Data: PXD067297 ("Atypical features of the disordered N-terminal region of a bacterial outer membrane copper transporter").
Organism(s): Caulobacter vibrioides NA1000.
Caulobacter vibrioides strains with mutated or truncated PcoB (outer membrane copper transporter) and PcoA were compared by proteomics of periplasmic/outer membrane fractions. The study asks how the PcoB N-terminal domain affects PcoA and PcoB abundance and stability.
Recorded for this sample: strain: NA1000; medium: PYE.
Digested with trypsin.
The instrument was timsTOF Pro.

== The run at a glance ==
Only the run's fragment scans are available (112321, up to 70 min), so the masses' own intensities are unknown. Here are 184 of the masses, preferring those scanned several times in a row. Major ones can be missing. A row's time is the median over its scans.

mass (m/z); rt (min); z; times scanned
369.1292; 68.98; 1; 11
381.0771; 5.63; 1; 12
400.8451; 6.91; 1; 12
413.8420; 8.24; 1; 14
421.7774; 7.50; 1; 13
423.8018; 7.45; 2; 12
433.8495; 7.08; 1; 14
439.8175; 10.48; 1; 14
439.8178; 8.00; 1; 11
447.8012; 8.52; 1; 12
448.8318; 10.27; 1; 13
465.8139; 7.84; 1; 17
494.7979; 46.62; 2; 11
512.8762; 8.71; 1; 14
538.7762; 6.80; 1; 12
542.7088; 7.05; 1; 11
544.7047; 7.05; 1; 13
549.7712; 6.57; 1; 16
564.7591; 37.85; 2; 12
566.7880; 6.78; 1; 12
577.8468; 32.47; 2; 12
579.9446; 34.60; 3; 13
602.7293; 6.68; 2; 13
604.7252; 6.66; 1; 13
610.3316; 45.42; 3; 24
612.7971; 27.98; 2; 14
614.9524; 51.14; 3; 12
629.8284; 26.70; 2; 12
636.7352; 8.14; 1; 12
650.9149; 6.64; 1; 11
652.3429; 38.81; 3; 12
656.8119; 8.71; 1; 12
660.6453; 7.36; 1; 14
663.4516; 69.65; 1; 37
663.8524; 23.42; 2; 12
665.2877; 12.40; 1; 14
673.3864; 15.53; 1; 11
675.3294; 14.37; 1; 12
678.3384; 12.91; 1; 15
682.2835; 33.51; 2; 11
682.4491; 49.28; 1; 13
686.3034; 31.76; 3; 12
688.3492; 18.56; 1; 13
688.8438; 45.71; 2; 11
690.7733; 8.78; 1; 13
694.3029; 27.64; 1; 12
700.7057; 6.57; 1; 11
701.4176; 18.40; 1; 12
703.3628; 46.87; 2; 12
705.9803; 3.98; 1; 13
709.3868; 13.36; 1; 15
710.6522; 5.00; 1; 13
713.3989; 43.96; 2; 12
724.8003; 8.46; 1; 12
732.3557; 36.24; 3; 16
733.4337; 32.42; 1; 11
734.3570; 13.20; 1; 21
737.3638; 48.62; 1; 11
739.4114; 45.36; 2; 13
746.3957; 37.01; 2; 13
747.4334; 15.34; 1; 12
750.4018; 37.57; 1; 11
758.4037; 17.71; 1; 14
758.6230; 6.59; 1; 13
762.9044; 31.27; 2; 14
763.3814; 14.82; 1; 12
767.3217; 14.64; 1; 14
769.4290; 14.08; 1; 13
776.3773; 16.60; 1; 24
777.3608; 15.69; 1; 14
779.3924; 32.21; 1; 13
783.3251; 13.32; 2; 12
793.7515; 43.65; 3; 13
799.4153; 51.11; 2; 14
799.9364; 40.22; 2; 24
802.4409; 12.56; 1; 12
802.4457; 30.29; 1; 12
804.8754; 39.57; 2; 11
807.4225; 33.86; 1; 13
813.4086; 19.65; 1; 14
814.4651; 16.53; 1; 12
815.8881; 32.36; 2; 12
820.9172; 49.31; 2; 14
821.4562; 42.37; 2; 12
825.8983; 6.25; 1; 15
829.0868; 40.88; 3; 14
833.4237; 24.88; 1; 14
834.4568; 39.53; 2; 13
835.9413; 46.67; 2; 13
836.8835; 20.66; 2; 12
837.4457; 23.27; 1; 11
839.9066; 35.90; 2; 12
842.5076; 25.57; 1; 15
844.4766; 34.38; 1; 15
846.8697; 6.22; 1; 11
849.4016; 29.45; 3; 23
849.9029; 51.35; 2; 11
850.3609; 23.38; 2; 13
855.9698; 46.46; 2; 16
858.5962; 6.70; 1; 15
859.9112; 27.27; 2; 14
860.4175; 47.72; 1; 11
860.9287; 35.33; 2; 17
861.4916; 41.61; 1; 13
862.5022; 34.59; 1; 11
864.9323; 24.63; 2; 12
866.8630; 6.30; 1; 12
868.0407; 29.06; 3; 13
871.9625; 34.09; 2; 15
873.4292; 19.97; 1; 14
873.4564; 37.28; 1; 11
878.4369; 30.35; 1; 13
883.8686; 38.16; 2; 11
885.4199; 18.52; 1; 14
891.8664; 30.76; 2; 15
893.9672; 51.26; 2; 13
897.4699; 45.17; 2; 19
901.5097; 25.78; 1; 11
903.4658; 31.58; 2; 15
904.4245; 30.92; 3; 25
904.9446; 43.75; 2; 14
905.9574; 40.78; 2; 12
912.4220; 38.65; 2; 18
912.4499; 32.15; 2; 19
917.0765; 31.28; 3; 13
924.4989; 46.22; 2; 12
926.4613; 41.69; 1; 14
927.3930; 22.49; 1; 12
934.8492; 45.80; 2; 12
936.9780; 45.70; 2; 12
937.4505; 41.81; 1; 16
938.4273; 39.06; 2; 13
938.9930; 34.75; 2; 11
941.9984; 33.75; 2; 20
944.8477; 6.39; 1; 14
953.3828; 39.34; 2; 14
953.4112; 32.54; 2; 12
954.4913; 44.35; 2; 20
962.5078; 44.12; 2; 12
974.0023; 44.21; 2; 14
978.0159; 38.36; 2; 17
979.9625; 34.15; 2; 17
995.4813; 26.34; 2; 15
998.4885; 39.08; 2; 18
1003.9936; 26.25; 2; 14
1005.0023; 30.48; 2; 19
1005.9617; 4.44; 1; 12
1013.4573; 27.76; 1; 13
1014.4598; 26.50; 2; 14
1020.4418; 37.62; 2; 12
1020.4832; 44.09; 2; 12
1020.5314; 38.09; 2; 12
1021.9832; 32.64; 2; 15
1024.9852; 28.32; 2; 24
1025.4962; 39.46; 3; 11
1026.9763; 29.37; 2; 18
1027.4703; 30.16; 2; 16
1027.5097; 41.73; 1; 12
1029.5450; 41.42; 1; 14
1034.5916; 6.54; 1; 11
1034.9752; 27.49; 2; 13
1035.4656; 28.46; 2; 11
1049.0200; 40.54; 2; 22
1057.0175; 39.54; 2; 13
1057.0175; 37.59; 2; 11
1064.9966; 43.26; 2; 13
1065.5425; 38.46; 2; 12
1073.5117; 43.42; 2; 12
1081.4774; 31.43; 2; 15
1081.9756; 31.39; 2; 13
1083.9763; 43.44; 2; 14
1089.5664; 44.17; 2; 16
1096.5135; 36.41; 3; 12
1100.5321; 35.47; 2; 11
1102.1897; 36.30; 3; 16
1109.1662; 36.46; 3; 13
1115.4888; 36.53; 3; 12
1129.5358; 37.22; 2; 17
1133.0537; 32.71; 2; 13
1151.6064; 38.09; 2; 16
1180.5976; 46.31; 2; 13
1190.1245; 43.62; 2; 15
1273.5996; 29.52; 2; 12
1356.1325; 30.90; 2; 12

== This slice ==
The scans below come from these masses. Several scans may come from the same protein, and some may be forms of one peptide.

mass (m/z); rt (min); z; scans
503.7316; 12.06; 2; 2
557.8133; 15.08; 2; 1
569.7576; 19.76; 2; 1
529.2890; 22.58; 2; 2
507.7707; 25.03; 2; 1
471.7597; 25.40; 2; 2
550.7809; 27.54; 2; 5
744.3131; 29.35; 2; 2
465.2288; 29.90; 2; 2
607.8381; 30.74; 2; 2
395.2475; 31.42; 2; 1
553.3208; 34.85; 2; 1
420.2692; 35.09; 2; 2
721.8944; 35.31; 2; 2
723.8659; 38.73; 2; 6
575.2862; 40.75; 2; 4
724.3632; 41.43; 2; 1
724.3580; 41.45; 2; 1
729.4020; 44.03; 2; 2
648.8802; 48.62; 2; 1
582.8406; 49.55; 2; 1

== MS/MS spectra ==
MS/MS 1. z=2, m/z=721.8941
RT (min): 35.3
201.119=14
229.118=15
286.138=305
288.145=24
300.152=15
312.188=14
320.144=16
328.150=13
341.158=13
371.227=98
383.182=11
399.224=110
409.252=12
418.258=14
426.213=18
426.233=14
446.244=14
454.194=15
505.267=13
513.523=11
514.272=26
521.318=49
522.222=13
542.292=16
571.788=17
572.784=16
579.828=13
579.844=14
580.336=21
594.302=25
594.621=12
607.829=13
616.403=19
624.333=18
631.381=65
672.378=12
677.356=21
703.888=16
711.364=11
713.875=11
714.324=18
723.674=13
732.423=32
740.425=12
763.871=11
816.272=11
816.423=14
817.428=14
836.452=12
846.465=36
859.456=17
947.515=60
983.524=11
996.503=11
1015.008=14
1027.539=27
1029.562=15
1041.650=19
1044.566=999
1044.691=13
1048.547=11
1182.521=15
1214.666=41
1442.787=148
Identified fragments: y(5) 631.381, y(6) 732.423, y(7) 846.465, y(8) 947.515, y(9) 1044.566, y(11) 1214.666, b(2) 229.118, b(3) 286.138, b(4) 399.224, b(7) 711.364, y(9)-NH3 1027.539, y(9)-NH3 2+ 514.272, a(4) 371.227, p 1442.787, internal-LPTN 426.233
Best match: VEGLPTNTTLLER, probability 0.99

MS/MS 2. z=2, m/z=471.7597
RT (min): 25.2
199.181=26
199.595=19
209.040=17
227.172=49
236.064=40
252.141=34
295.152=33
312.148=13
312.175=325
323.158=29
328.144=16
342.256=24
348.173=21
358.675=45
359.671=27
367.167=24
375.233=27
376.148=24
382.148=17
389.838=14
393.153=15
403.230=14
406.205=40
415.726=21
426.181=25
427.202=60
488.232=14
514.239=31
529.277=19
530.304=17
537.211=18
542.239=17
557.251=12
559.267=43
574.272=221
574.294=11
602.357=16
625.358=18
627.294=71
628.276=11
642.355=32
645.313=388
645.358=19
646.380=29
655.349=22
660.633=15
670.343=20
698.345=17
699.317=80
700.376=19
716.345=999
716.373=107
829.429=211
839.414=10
Identified fragments: y(2) 312.175, y(3) 427.202, y(4) 574.272, y(5) 645.313, y(5) 2+ 323.158, y(6) 716.345, y(6) 2+ 358.675, y(7) 829.429, b(2) 227.172, y(2)-NH3 295.152, y(4)-NH3 557.251, y(5)-H2O 627.294, y(5)-NH3 628.276, y(6)-H2O 698.345, y(6)-NH3 699.317, a(2) 199.181, internal-LAAF 403.230
Best match: LLAAFDHR, probability 0.99

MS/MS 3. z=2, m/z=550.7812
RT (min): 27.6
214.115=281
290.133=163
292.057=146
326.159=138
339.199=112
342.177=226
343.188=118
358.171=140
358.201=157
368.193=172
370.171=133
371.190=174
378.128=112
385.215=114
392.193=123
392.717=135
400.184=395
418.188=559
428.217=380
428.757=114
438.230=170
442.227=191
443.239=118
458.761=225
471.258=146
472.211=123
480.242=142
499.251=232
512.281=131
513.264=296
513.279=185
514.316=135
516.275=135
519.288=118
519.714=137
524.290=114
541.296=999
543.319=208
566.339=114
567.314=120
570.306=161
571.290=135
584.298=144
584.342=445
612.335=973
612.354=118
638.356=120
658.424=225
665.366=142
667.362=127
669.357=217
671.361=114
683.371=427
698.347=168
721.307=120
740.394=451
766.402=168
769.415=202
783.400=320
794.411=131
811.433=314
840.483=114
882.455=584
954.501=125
Identified fragments: y(3) 290.133, y(4) 418.188, b(3) 214.115, b(5) 428.217, b(6) 541.296, b(7) 612.335, b(8) 683.371, b(9) 811.433, b(10) 882.455, y(4)-H2O 400.184, y(5)-NH3 472.211, b(8)-H2O 665.366, b(9)-NH3 794.411, a(7) 584.342, internal-AAQA 342.177, internal-DLAA 371.190
Best match: AAAVDLAAQAAE, probability 0.99

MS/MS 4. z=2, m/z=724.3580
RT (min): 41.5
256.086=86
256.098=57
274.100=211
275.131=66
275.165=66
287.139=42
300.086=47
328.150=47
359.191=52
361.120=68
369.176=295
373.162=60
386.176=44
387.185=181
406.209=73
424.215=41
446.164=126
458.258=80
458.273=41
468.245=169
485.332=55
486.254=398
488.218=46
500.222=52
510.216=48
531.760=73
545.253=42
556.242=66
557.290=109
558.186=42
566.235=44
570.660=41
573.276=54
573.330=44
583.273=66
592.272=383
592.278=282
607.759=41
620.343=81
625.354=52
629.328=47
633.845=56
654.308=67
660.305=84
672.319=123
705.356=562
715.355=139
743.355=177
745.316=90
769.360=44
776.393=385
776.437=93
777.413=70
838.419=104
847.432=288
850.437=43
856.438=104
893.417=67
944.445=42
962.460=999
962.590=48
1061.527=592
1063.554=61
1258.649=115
Identified fragments: y(4) 406.209, y(6) 592.278, y(7) 705.356, y(8) 776.393, y(9) 847.432, y(9) 2+ 424.215, y(10) 962.460, y(11) 1061.527, b(3) 274.100, b(4) 387.185, b(5) 486.254, b(7) 672.319, b(8) 743.355, b(9) 856.438, y(10)-H2O 944.445, y(13)-H2O 2+ 629.328, b(4)-H2O 369.176, b(5)-H2O 468.245, b(6)-H2O 583.273, b(7)-H2O 654.308, b(9)-H2O 838.419, a(4) 359.191, a(5) 458.258, p-H2O 2+ 715.355
Best match: GDTLVDAAIGQ(deam)MGAK, probability 0.95

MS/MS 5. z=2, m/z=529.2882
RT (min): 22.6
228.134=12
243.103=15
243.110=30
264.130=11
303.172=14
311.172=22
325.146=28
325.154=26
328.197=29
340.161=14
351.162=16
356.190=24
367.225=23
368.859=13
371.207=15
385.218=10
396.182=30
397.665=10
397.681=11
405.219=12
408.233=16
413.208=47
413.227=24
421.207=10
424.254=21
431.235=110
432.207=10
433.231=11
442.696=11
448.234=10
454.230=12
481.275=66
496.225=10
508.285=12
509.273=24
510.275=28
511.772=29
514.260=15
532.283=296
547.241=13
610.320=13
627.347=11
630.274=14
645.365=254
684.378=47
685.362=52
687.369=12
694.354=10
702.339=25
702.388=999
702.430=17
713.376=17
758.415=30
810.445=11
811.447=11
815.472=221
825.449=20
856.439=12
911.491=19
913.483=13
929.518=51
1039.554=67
Identified fragments: y(3) 303.172, y(4) 431.235, y(5) 532.283, y(6) 645.365, y(7) 702.388, y(8) 815.472, y(8) 2+ 408.233, y(9) 929.518, b(3) 243.110, b(4) 356.190, b(5) 413.208, b(7) 627.347, y(4)-H2O 413.227, y(7)-H2O 684.378, y(7)-NH3 685.362, y(9)-H2O 911.491, b(5)-NH3 396.182, b(6)-H2O 508.285, b(6)-NH3 509.273, b(7)-NH3 610.320, a(4) 328.197, a(5) 385.218, internal-NL 228.134
Best match: GANLGLTQAGR, probability 0.99

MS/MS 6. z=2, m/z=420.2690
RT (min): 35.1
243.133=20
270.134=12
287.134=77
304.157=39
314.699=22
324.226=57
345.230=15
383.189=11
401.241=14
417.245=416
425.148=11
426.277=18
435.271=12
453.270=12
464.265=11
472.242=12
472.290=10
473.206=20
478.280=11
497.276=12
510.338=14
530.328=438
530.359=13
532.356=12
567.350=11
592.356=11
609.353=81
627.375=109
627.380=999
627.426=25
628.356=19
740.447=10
Identified fragments: y(2) 304.157, y(3) 417.245, y(4) 530.328, y(5) 627.380, y(2)-NH3 287.134, internal-LE 243.133, internal-LPI 324.226, internal-PILE 453.270
Best match: VLPILER, probability 0.90

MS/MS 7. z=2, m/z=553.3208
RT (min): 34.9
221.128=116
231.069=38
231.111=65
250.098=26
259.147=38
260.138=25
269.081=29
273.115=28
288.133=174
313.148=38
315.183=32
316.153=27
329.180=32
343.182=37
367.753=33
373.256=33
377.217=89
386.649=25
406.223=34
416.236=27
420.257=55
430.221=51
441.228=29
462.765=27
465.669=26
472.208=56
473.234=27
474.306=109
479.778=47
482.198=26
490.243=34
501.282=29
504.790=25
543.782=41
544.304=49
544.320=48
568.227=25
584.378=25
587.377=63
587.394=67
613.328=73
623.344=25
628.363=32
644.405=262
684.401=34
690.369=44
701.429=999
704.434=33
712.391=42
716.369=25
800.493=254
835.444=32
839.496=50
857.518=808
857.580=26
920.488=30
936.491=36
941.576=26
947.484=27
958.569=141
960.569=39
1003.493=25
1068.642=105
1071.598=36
Identified fragments: y(3) 373.256, y(4) 474.306, y(5) 587.394, y(6) 644.405, y(7) 701.429, y(8) 800.493, y(9) 857.518, y(10) 958.569, y(7)-NH3 684.401, y(9)-H2O 839.496, y(9)-H2O 2+ 420.257, b(2)-H2O 231.111, b(3)-H2O 288.133, a(2) 221.128, p-H2O 2+ 544.320, internal-GGLT 329.180
Best match: FTGVGGLTVVR, probability 0.99

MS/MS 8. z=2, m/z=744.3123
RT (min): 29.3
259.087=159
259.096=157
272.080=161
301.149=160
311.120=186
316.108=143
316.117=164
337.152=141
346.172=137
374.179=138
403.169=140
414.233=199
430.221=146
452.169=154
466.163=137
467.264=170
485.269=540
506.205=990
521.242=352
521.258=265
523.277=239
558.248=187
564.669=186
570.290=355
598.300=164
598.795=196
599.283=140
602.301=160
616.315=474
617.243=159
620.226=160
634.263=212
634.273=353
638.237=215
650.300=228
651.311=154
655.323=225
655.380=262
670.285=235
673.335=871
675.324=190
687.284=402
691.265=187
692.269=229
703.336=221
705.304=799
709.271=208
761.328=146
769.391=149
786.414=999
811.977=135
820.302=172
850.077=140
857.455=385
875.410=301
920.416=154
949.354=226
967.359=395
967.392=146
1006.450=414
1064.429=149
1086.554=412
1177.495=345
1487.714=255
Identified fragments: y(2) 311.120, y(4) 521.258, y(5) 650.300, b(7) 638.237, b(8) 709.271, b(10) 967.359, b(12) 1177.495, y(6)-H2O 761.328, b(7)-H2O 620.226, b(8)-H2O 691.265, b(9)-H2O 820.302, b(10)-H2O 949.354
Best match: SSDGGYAAEEPLYE, probability 0.90

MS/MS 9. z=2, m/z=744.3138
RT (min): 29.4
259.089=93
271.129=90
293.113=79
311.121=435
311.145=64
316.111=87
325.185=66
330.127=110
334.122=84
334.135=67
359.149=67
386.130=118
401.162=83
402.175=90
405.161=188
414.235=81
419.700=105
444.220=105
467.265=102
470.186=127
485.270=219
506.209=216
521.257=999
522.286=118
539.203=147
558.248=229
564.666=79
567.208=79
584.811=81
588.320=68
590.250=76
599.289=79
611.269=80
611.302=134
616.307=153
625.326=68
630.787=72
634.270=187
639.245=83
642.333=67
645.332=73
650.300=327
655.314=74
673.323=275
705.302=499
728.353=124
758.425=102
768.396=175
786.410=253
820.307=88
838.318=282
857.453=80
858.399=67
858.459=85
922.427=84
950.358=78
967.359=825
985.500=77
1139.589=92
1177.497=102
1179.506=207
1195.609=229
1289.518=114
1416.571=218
Same precursor as scan 8 and at about the same time. Recurring here: scan 8's b(10), b(12), y(2), y(4) and y(5).
Identified fragments: y(2) 311.121, y(4) 521.257, y(5) 650.300, b(6) 567.208, b(9) 838.318, b(10) 967.359, b(12) 1177.497, y(2)-H2O 293.113, b(5)-H2O 386.130, b(9)-H2O 820.307, a(6) 539.203, internal-AEE 330.127, internal-AAEE 401.162
Best match: SSDGGYAAEEPLYE, probability 0.75

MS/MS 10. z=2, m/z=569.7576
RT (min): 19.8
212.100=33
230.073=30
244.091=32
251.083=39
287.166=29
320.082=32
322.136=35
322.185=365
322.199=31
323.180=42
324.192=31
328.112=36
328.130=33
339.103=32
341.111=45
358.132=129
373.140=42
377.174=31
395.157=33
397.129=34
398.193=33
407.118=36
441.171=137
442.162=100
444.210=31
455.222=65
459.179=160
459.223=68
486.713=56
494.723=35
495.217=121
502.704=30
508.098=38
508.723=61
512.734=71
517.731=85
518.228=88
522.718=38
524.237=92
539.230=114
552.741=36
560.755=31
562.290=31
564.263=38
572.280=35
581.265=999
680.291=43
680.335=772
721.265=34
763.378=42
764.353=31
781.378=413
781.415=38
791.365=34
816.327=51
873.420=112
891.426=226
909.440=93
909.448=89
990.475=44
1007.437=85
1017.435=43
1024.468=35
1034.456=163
Identified fragments: y(2) 322.185, y(4) 524.237, y(5) 581.265, y(6) 680.335, y(7) 781.378, y(8) 909.440, y(8) 2+ 455.222, y(9) 1024.468, y(9) 2+ 512.734, b(2) 230.073, b(3) 358.132, b(4) 459.179, y(7)-H2O 763.378, y(7)-NH3 764.353, y(8)-H2O 891.426, y(9)-NH3 1007.437, b(3)-NH3 341.111, b(4)-H2O 441.171, p-H2O 2+ 560.755, internal-DQ 244.091
Best match: NDQTVGSDFR, probability 0.99

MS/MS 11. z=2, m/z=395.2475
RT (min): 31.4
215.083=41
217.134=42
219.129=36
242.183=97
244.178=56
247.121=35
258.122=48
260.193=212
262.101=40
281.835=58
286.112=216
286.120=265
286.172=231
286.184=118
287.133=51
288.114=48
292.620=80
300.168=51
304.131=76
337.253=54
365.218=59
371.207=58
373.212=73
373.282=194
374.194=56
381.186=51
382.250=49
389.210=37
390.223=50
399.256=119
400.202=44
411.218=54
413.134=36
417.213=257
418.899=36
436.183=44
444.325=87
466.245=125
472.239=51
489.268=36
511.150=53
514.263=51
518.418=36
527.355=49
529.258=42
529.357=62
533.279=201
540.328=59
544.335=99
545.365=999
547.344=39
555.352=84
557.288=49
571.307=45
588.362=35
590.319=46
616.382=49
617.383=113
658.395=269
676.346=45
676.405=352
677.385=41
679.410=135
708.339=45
Identified fragments: y(2) 260.193, y(3) 373.282, y(4) 444.325, y(5) 545.365, y(6) 676.405, b(4) 417.213, y(5)-H2O 527.355, y(6)-H2O 658.395, a(2) 217.134, internal-MTA-H2O 286.120, internal-MTA 304.131
Best match: LMTAILK, probability 0.98

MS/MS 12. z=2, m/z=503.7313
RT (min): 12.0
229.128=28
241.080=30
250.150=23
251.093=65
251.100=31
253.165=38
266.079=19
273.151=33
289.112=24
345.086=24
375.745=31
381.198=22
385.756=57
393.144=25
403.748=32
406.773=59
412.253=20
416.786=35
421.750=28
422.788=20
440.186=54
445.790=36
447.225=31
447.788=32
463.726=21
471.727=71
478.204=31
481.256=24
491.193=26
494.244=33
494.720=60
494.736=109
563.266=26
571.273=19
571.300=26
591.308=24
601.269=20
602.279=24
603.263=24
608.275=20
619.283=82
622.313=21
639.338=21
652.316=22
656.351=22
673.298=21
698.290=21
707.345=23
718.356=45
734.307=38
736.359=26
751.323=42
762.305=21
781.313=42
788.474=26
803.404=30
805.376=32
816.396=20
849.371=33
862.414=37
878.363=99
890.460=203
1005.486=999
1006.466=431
Identified fragments: y(5) 619.283, y(6) 718.356, y(7) 805.376, y(8) 862.414, b(4) 289.112, b(7) 608.275, y(5)-H2O 601.269, p-H2O 2+ 494.720, p 1006.466
Best match: SGGSVGYDHK, probability 0.75

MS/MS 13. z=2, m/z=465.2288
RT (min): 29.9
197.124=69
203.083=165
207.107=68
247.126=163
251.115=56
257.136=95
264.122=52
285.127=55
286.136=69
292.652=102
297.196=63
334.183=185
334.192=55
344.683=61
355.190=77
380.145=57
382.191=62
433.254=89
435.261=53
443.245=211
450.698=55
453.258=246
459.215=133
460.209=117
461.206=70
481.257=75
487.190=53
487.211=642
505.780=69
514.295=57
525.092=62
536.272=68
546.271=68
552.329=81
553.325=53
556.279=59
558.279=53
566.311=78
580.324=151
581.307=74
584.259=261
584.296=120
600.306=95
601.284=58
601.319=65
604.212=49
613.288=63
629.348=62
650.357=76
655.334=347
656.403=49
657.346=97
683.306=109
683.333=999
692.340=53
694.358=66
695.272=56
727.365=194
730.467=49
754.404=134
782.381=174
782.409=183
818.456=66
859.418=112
Identified fragments: y(2) 247.126, y(4) 443.245, y(6) 727.365, b(2) 203.083, b(4) 487.211, b(5) 584.259, b(6) 683.333, b(7) 782.409, y(6)-H2O 2+ 355.190, a(4) 459.215, a(6) 655.334, a(7) 754.404, internal-HPV 334.183, internal-HPVV 433.254
Best match: AMFHPVVE, probability 0.90

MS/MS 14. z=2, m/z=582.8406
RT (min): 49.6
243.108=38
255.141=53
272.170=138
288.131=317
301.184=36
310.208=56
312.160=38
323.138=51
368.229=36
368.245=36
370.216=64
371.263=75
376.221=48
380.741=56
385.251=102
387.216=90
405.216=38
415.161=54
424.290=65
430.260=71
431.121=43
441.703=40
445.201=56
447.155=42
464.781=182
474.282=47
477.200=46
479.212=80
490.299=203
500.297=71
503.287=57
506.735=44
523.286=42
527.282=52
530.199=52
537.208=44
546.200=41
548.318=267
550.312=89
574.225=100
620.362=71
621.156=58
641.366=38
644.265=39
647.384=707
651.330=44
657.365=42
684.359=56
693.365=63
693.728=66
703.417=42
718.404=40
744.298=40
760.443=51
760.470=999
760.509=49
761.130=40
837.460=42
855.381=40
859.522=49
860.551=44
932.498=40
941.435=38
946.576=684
Identified fragments: y(2) 272.170, y(3) 385.251, y(4) 548.318, y(5) 647.384, y(6) 760.470, y(6) 2+ 380.741, y(8) 946.576, b(4) 405.216, y(2)-NH3 255.141, y(3)-NH3 368.229, y(8)-H2O 2+ 464.781, b(3)-H2O 288.131, b(5)-H2O 500.297, internal-LVY 376.221
Best match: FASVLVYIPR, probability 0.99

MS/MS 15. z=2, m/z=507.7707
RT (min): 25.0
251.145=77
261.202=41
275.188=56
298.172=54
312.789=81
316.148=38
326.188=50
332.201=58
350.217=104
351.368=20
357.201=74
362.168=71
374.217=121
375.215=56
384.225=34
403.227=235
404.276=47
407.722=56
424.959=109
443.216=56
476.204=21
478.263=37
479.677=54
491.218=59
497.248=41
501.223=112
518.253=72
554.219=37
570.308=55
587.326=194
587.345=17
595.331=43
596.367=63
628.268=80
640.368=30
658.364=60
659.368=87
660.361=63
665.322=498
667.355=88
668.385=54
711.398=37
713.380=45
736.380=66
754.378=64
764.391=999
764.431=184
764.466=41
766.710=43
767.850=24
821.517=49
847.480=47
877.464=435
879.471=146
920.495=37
Identified fragments: y(3) 403.227, y(4) 518.253, y(5) 665.322, y(6) 764.391, y(7) 877.464, b(2) 251.145, b(3) 350.217, y(4)-NH3 501.223, b(3)-H2O 332.201, b(6)-H2O 2+ 362.168
Best match: HIVFDEVR, probability 0.99

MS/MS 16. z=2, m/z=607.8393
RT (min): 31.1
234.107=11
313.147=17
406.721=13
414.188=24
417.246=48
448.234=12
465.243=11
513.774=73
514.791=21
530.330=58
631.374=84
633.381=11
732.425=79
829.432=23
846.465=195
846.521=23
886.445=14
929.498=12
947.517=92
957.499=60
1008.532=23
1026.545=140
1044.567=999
Compared with scan 1, this peptide measures about 228.11 Da lighter. Shared peaks include that scan's y(5), y(6), y(7), y(8) and y(9).
Identified fragments: y(3) 417.246, y(4) 530.330, y(5) 631.374, y(6) 732.425, y(7) 846.465, y(8) 947.517, y(9) 1044.567, y(8)-H2O 929.498, b(5)-H2O 465.243
Best match: GLPTNTTLLER, probability 0.99

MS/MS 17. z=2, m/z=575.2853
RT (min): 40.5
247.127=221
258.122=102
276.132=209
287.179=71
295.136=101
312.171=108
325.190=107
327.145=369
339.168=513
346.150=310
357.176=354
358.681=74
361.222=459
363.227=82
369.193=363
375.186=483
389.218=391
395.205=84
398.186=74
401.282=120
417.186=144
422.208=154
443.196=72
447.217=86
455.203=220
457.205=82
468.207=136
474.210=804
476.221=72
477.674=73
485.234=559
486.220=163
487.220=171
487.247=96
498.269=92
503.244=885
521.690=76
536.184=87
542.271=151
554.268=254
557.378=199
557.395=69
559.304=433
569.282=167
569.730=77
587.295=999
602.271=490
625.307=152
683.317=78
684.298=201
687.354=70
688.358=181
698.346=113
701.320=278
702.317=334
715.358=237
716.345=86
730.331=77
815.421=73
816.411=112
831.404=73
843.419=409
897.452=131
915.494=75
Identified fragments: none made
Best match: none found

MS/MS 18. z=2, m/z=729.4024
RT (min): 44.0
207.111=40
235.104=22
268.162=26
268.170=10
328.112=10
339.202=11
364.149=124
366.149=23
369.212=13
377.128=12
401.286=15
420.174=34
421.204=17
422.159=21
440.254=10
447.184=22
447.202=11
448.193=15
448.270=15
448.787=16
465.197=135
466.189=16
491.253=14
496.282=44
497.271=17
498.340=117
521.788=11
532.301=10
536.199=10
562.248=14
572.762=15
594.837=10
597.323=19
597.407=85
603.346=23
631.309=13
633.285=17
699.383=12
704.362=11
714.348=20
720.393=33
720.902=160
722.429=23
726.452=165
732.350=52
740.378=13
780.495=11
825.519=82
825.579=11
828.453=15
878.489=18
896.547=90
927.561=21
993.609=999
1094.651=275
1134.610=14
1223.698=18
Identified fragments: y(3) 401.286, y(4) 498.340, y(5) 597.407, y(6) 726.452, y(7) 825.519, y(8) 896.547, y(8) 2+ 448.787, y(9) 993.609, y(10) 1094.651, y(11) 1223.698, b(2) 235.104, b(3) 364.149, b(4) 465.197, b(5) 562.248, b(6) 633.285, b(7) 732.350, y(11)-H2O 2+ 603.346, b(4)-H2O 447.184, b(7)-H2O 714.348, a(2) 207.111, a(7) 704.362, p-H2O 2+ 720.393, internal-PAV 268.162, internal-TPAV 369.212
Best match: AYETPAVEVPLIR, probability 0.99

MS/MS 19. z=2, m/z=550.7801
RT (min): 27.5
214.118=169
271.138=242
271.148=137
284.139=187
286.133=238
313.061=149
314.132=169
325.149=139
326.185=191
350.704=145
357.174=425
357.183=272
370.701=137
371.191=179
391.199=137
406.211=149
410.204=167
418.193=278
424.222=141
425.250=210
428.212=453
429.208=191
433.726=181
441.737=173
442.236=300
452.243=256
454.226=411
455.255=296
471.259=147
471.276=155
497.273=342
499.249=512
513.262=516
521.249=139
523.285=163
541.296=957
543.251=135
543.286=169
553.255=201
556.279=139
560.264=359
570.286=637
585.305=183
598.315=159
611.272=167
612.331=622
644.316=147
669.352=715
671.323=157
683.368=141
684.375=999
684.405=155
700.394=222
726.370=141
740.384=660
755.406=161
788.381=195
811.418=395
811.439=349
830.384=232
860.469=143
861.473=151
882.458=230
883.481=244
The same precursor as scan 3 and at about the same time. The peaks in common include that scan's b(3), b(5), b(6), b(7), b(8), b(9), b(10) and y(4).
Identified fragments: y(4) 418.193, y(6) 560.264, y(8) 788.381, b(3) 214.118, b(5) 428.212, b(6) 541.296, b(7) 612.331, b(8) 683.368, b(9) 811.439, b(10) 882.458, b(5)-H2O 410.204, b(6)-H2O 523.285, internal-AAQ 271.138, internal-AAVD 357.174, internal-DLAA 371.191
Best match: AAAVDLAAQAAE, probability 0.99

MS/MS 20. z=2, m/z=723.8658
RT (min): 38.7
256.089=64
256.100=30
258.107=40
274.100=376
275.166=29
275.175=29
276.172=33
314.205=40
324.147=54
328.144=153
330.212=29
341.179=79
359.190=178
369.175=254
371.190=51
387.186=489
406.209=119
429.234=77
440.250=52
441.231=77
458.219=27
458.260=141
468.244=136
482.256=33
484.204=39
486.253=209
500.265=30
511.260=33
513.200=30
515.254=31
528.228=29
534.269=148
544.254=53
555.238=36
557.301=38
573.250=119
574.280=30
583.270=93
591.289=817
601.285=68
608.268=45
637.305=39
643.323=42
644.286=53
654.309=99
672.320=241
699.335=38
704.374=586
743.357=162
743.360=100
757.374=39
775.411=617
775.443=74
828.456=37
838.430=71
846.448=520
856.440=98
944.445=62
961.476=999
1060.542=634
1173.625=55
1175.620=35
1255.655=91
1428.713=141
Relative to scan 4, this peptide measures about 0.98 Da lighter. Recurring here: that scan's b(3), b(4), b(5), b(7), b(8), b(9) and y(4). Moved by the same mass: scan 4's y(6) to 591.289, y(7) to 704.374, y(8) to 775.411, y(9) to 846.448, y(10) to 961.476.
Identified fragments: y(4) 406.209, y(5) 534.269, y(6) 591.289, y(7) 704.374, y(8) 775.411, y(9) 846.448, y(10) 961.476, y(11) 1060.542, y(12) 1173.625, b(3) 274.100, b(4) 387.186, b(5) 486.253, b(6) 601.285, b(7) 672.320, b(8) 743.357, b(9) 856.440, y(10)-NH3 944.445, b(3)-H2O 256.089, b(4)-H2O 369.175, b(5)-H2O 468.244, b(6)-H2O 583.270, b(7)-H2O 654.309, b(9)-H2O 838.430, a(4) 359.190, a(5) 458.260, internal-DAA 258.107, internal-TLV 314.205, internal-DAAI 371.190, internal-DTLV 429.234
Best match: GDTLVDAAIGQMGAK, probability 0.99

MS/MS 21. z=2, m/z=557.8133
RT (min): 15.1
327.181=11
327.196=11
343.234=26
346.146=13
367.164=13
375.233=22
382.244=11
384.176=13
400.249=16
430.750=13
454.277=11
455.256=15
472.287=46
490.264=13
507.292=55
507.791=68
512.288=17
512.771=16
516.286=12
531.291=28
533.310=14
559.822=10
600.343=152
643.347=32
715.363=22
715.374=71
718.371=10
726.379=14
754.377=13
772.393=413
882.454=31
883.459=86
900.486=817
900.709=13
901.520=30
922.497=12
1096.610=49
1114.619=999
Identified fragments: y(3) 375.233, y(4) 472.287, y(5) 600.343, y(6) 715.374, y(7) 772.393, y(8) 900.486, y(9) 2+ 507.292, b(3) 343.234, b(4) 400.249, b(6) 643.347, y(4)-H2O 454.277, y(4)-NH3 455.256, y(7)-H2O 754.377, y(8)-NH3 883.459, b(4)-H2O 382.244, b(9)-H2O 922.497, p 1114.619, y(9) 2+ isotope 507.791
Best match: TLKGDQPTVR, probability 0.99

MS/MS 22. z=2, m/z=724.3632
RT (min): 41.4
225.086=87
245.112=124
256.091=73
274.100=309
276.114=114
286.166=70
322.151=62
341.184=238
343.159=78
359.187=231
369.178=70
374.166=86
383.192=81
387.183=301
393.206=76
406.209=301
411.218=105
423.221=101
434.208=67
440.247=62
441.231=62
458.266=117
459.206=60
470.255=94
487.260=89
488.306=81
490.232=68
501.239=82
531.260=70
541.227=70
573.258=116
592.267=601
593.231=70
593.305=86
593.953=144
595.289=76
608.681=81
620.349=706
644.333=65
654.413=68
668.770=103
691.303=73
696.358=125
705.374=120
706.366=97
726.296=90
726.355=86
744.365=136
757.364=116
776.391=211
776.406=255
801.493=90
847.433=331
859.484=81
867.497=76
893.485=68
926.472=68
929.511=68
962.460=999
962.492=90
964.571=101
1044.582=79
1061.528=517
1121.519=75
Same precursor as scan 4 and at about the same time. The peaks in common include scan 4's b(3), b(4), y(4), y(6), y(8), y(9), y(10) and y(11).
Identified fragments: y(4) 406.209, y(6) 592.267, y(7) 705.374, y(8) 776.391, y(9) 847.433, y(10) 962.460, y(11) 1061.528, y(11) 2+ 531.260, b(3) 274.100, b(4) 387.183, b(3)-H2O 256.091, b(4)-H2O 369.178, a(4) 359.187
Best match: GDTLVDAAIGQ(deam)MGAK, probability 0.90

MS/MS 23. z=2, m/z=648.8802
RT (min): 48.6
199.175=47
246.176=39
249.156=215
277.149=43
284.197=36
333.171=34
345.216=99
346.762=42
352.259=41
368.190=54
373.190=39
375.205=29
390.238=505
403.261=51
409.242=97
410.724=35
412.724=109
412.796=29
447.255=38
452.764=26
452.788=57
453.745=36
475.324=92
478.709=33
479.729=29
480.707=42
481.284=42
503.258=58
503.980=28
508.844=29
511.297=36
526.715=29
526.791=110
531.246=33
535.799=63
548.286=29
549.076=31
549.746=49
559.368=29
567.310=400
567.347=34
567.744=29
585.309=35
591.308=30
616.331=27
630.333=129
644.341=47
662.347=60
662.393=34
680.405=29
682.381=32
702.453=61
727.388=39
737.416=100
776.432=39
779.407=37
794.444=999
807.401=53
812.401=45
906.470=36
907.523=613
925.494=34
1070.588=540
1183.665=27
Identified fragments: y(2) 246.176, y(3) 409.242, y(5) 567.310, y(6) 680.405, y(7) 737.416, y(8) 794.444, y(9) 907.523, y(10) 1070.588, y(10) 2+ 535.799, y(11) 1183.665, b(3) 390.238, y(6)-H2O 662.393, y(8)-H2O 776.432, y(10)-H2O 2+ 526.791
Best match: LLYLGGIGTYVK, probability 0.99

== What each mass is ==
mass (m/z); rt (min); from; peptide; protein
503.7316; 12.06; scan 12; SGGSVGYDHK (uncertain); gdhZ, if the peptide is right
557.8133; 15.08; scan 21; TLKGDQPTVR; gdhZ
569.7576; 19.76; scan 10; NDQTVGSDFR; Uncharacterized protein (A0A0H3CBW5)
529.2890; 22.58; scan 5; GANLGLTQAGR; gdhZ
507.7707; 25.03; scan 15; HIVFDEVR; gdhZ
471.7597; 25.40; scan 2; LLAAFDHR; gdhZ
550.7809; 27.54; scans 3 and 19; AAAVDLAAQAAE; atpF
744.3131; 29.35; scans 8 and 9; SSDGGYAAEEPLYE; gdhZ
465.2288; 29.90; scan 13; AMFHPVVE; gdhZ
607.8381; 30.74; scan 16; GLPTNTTLLER; gdhZ
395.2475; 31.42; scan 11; LMTAILK; gdhZ
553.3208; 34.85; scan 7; FTGVGGLTVVR; Uncharacterized protein (A0A0H3CDW3)
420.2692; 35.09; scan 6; VLPILER; gdhZ
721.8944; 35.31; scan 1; VEGLPTNTTLLER; gdhZ
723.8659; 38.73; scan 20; GDTLVDAAIGQMGAK; atpF
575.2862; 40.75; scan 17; unknown; -
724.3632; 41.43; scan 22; GDTLVDAAIGQ(deam)MGAK; atpF
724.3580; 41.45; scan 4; GDTLVDAAIGQ(deam)MGAK; atpF
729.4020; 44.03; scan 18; AYETPAVEVPLIR; gdhZ
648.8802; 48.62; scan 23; LLYLGGIGTYVK; gdhZ
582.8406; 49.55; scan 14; FASVLVYIPR; gdhZ

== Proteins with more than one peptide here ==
- Scans 1, 2, 5, 6, 8, 11, 13, 14, 15, 16, 18, 21 and 23: 13 peptides of NAD-specific glutamate dehydrogenase GdhZ (gdhZ, A0A0H3C571). These scans cover residues 68-77, 118-125, 221-234, 318-330, 400-409, 566-572, 610-617, 993-1000, 1072-1078, 1083-1094, 1126-1136 and 1241-1253 of its 1607 residues. Scans 9 and 12 may belong here too.
- Scans 3, 4, 19, 20 and 22: 2 peptides of ATP synthase subunit b (atpF, Q9AB66). These scans cover residues 130-141 and 153-167 of its 169 residues.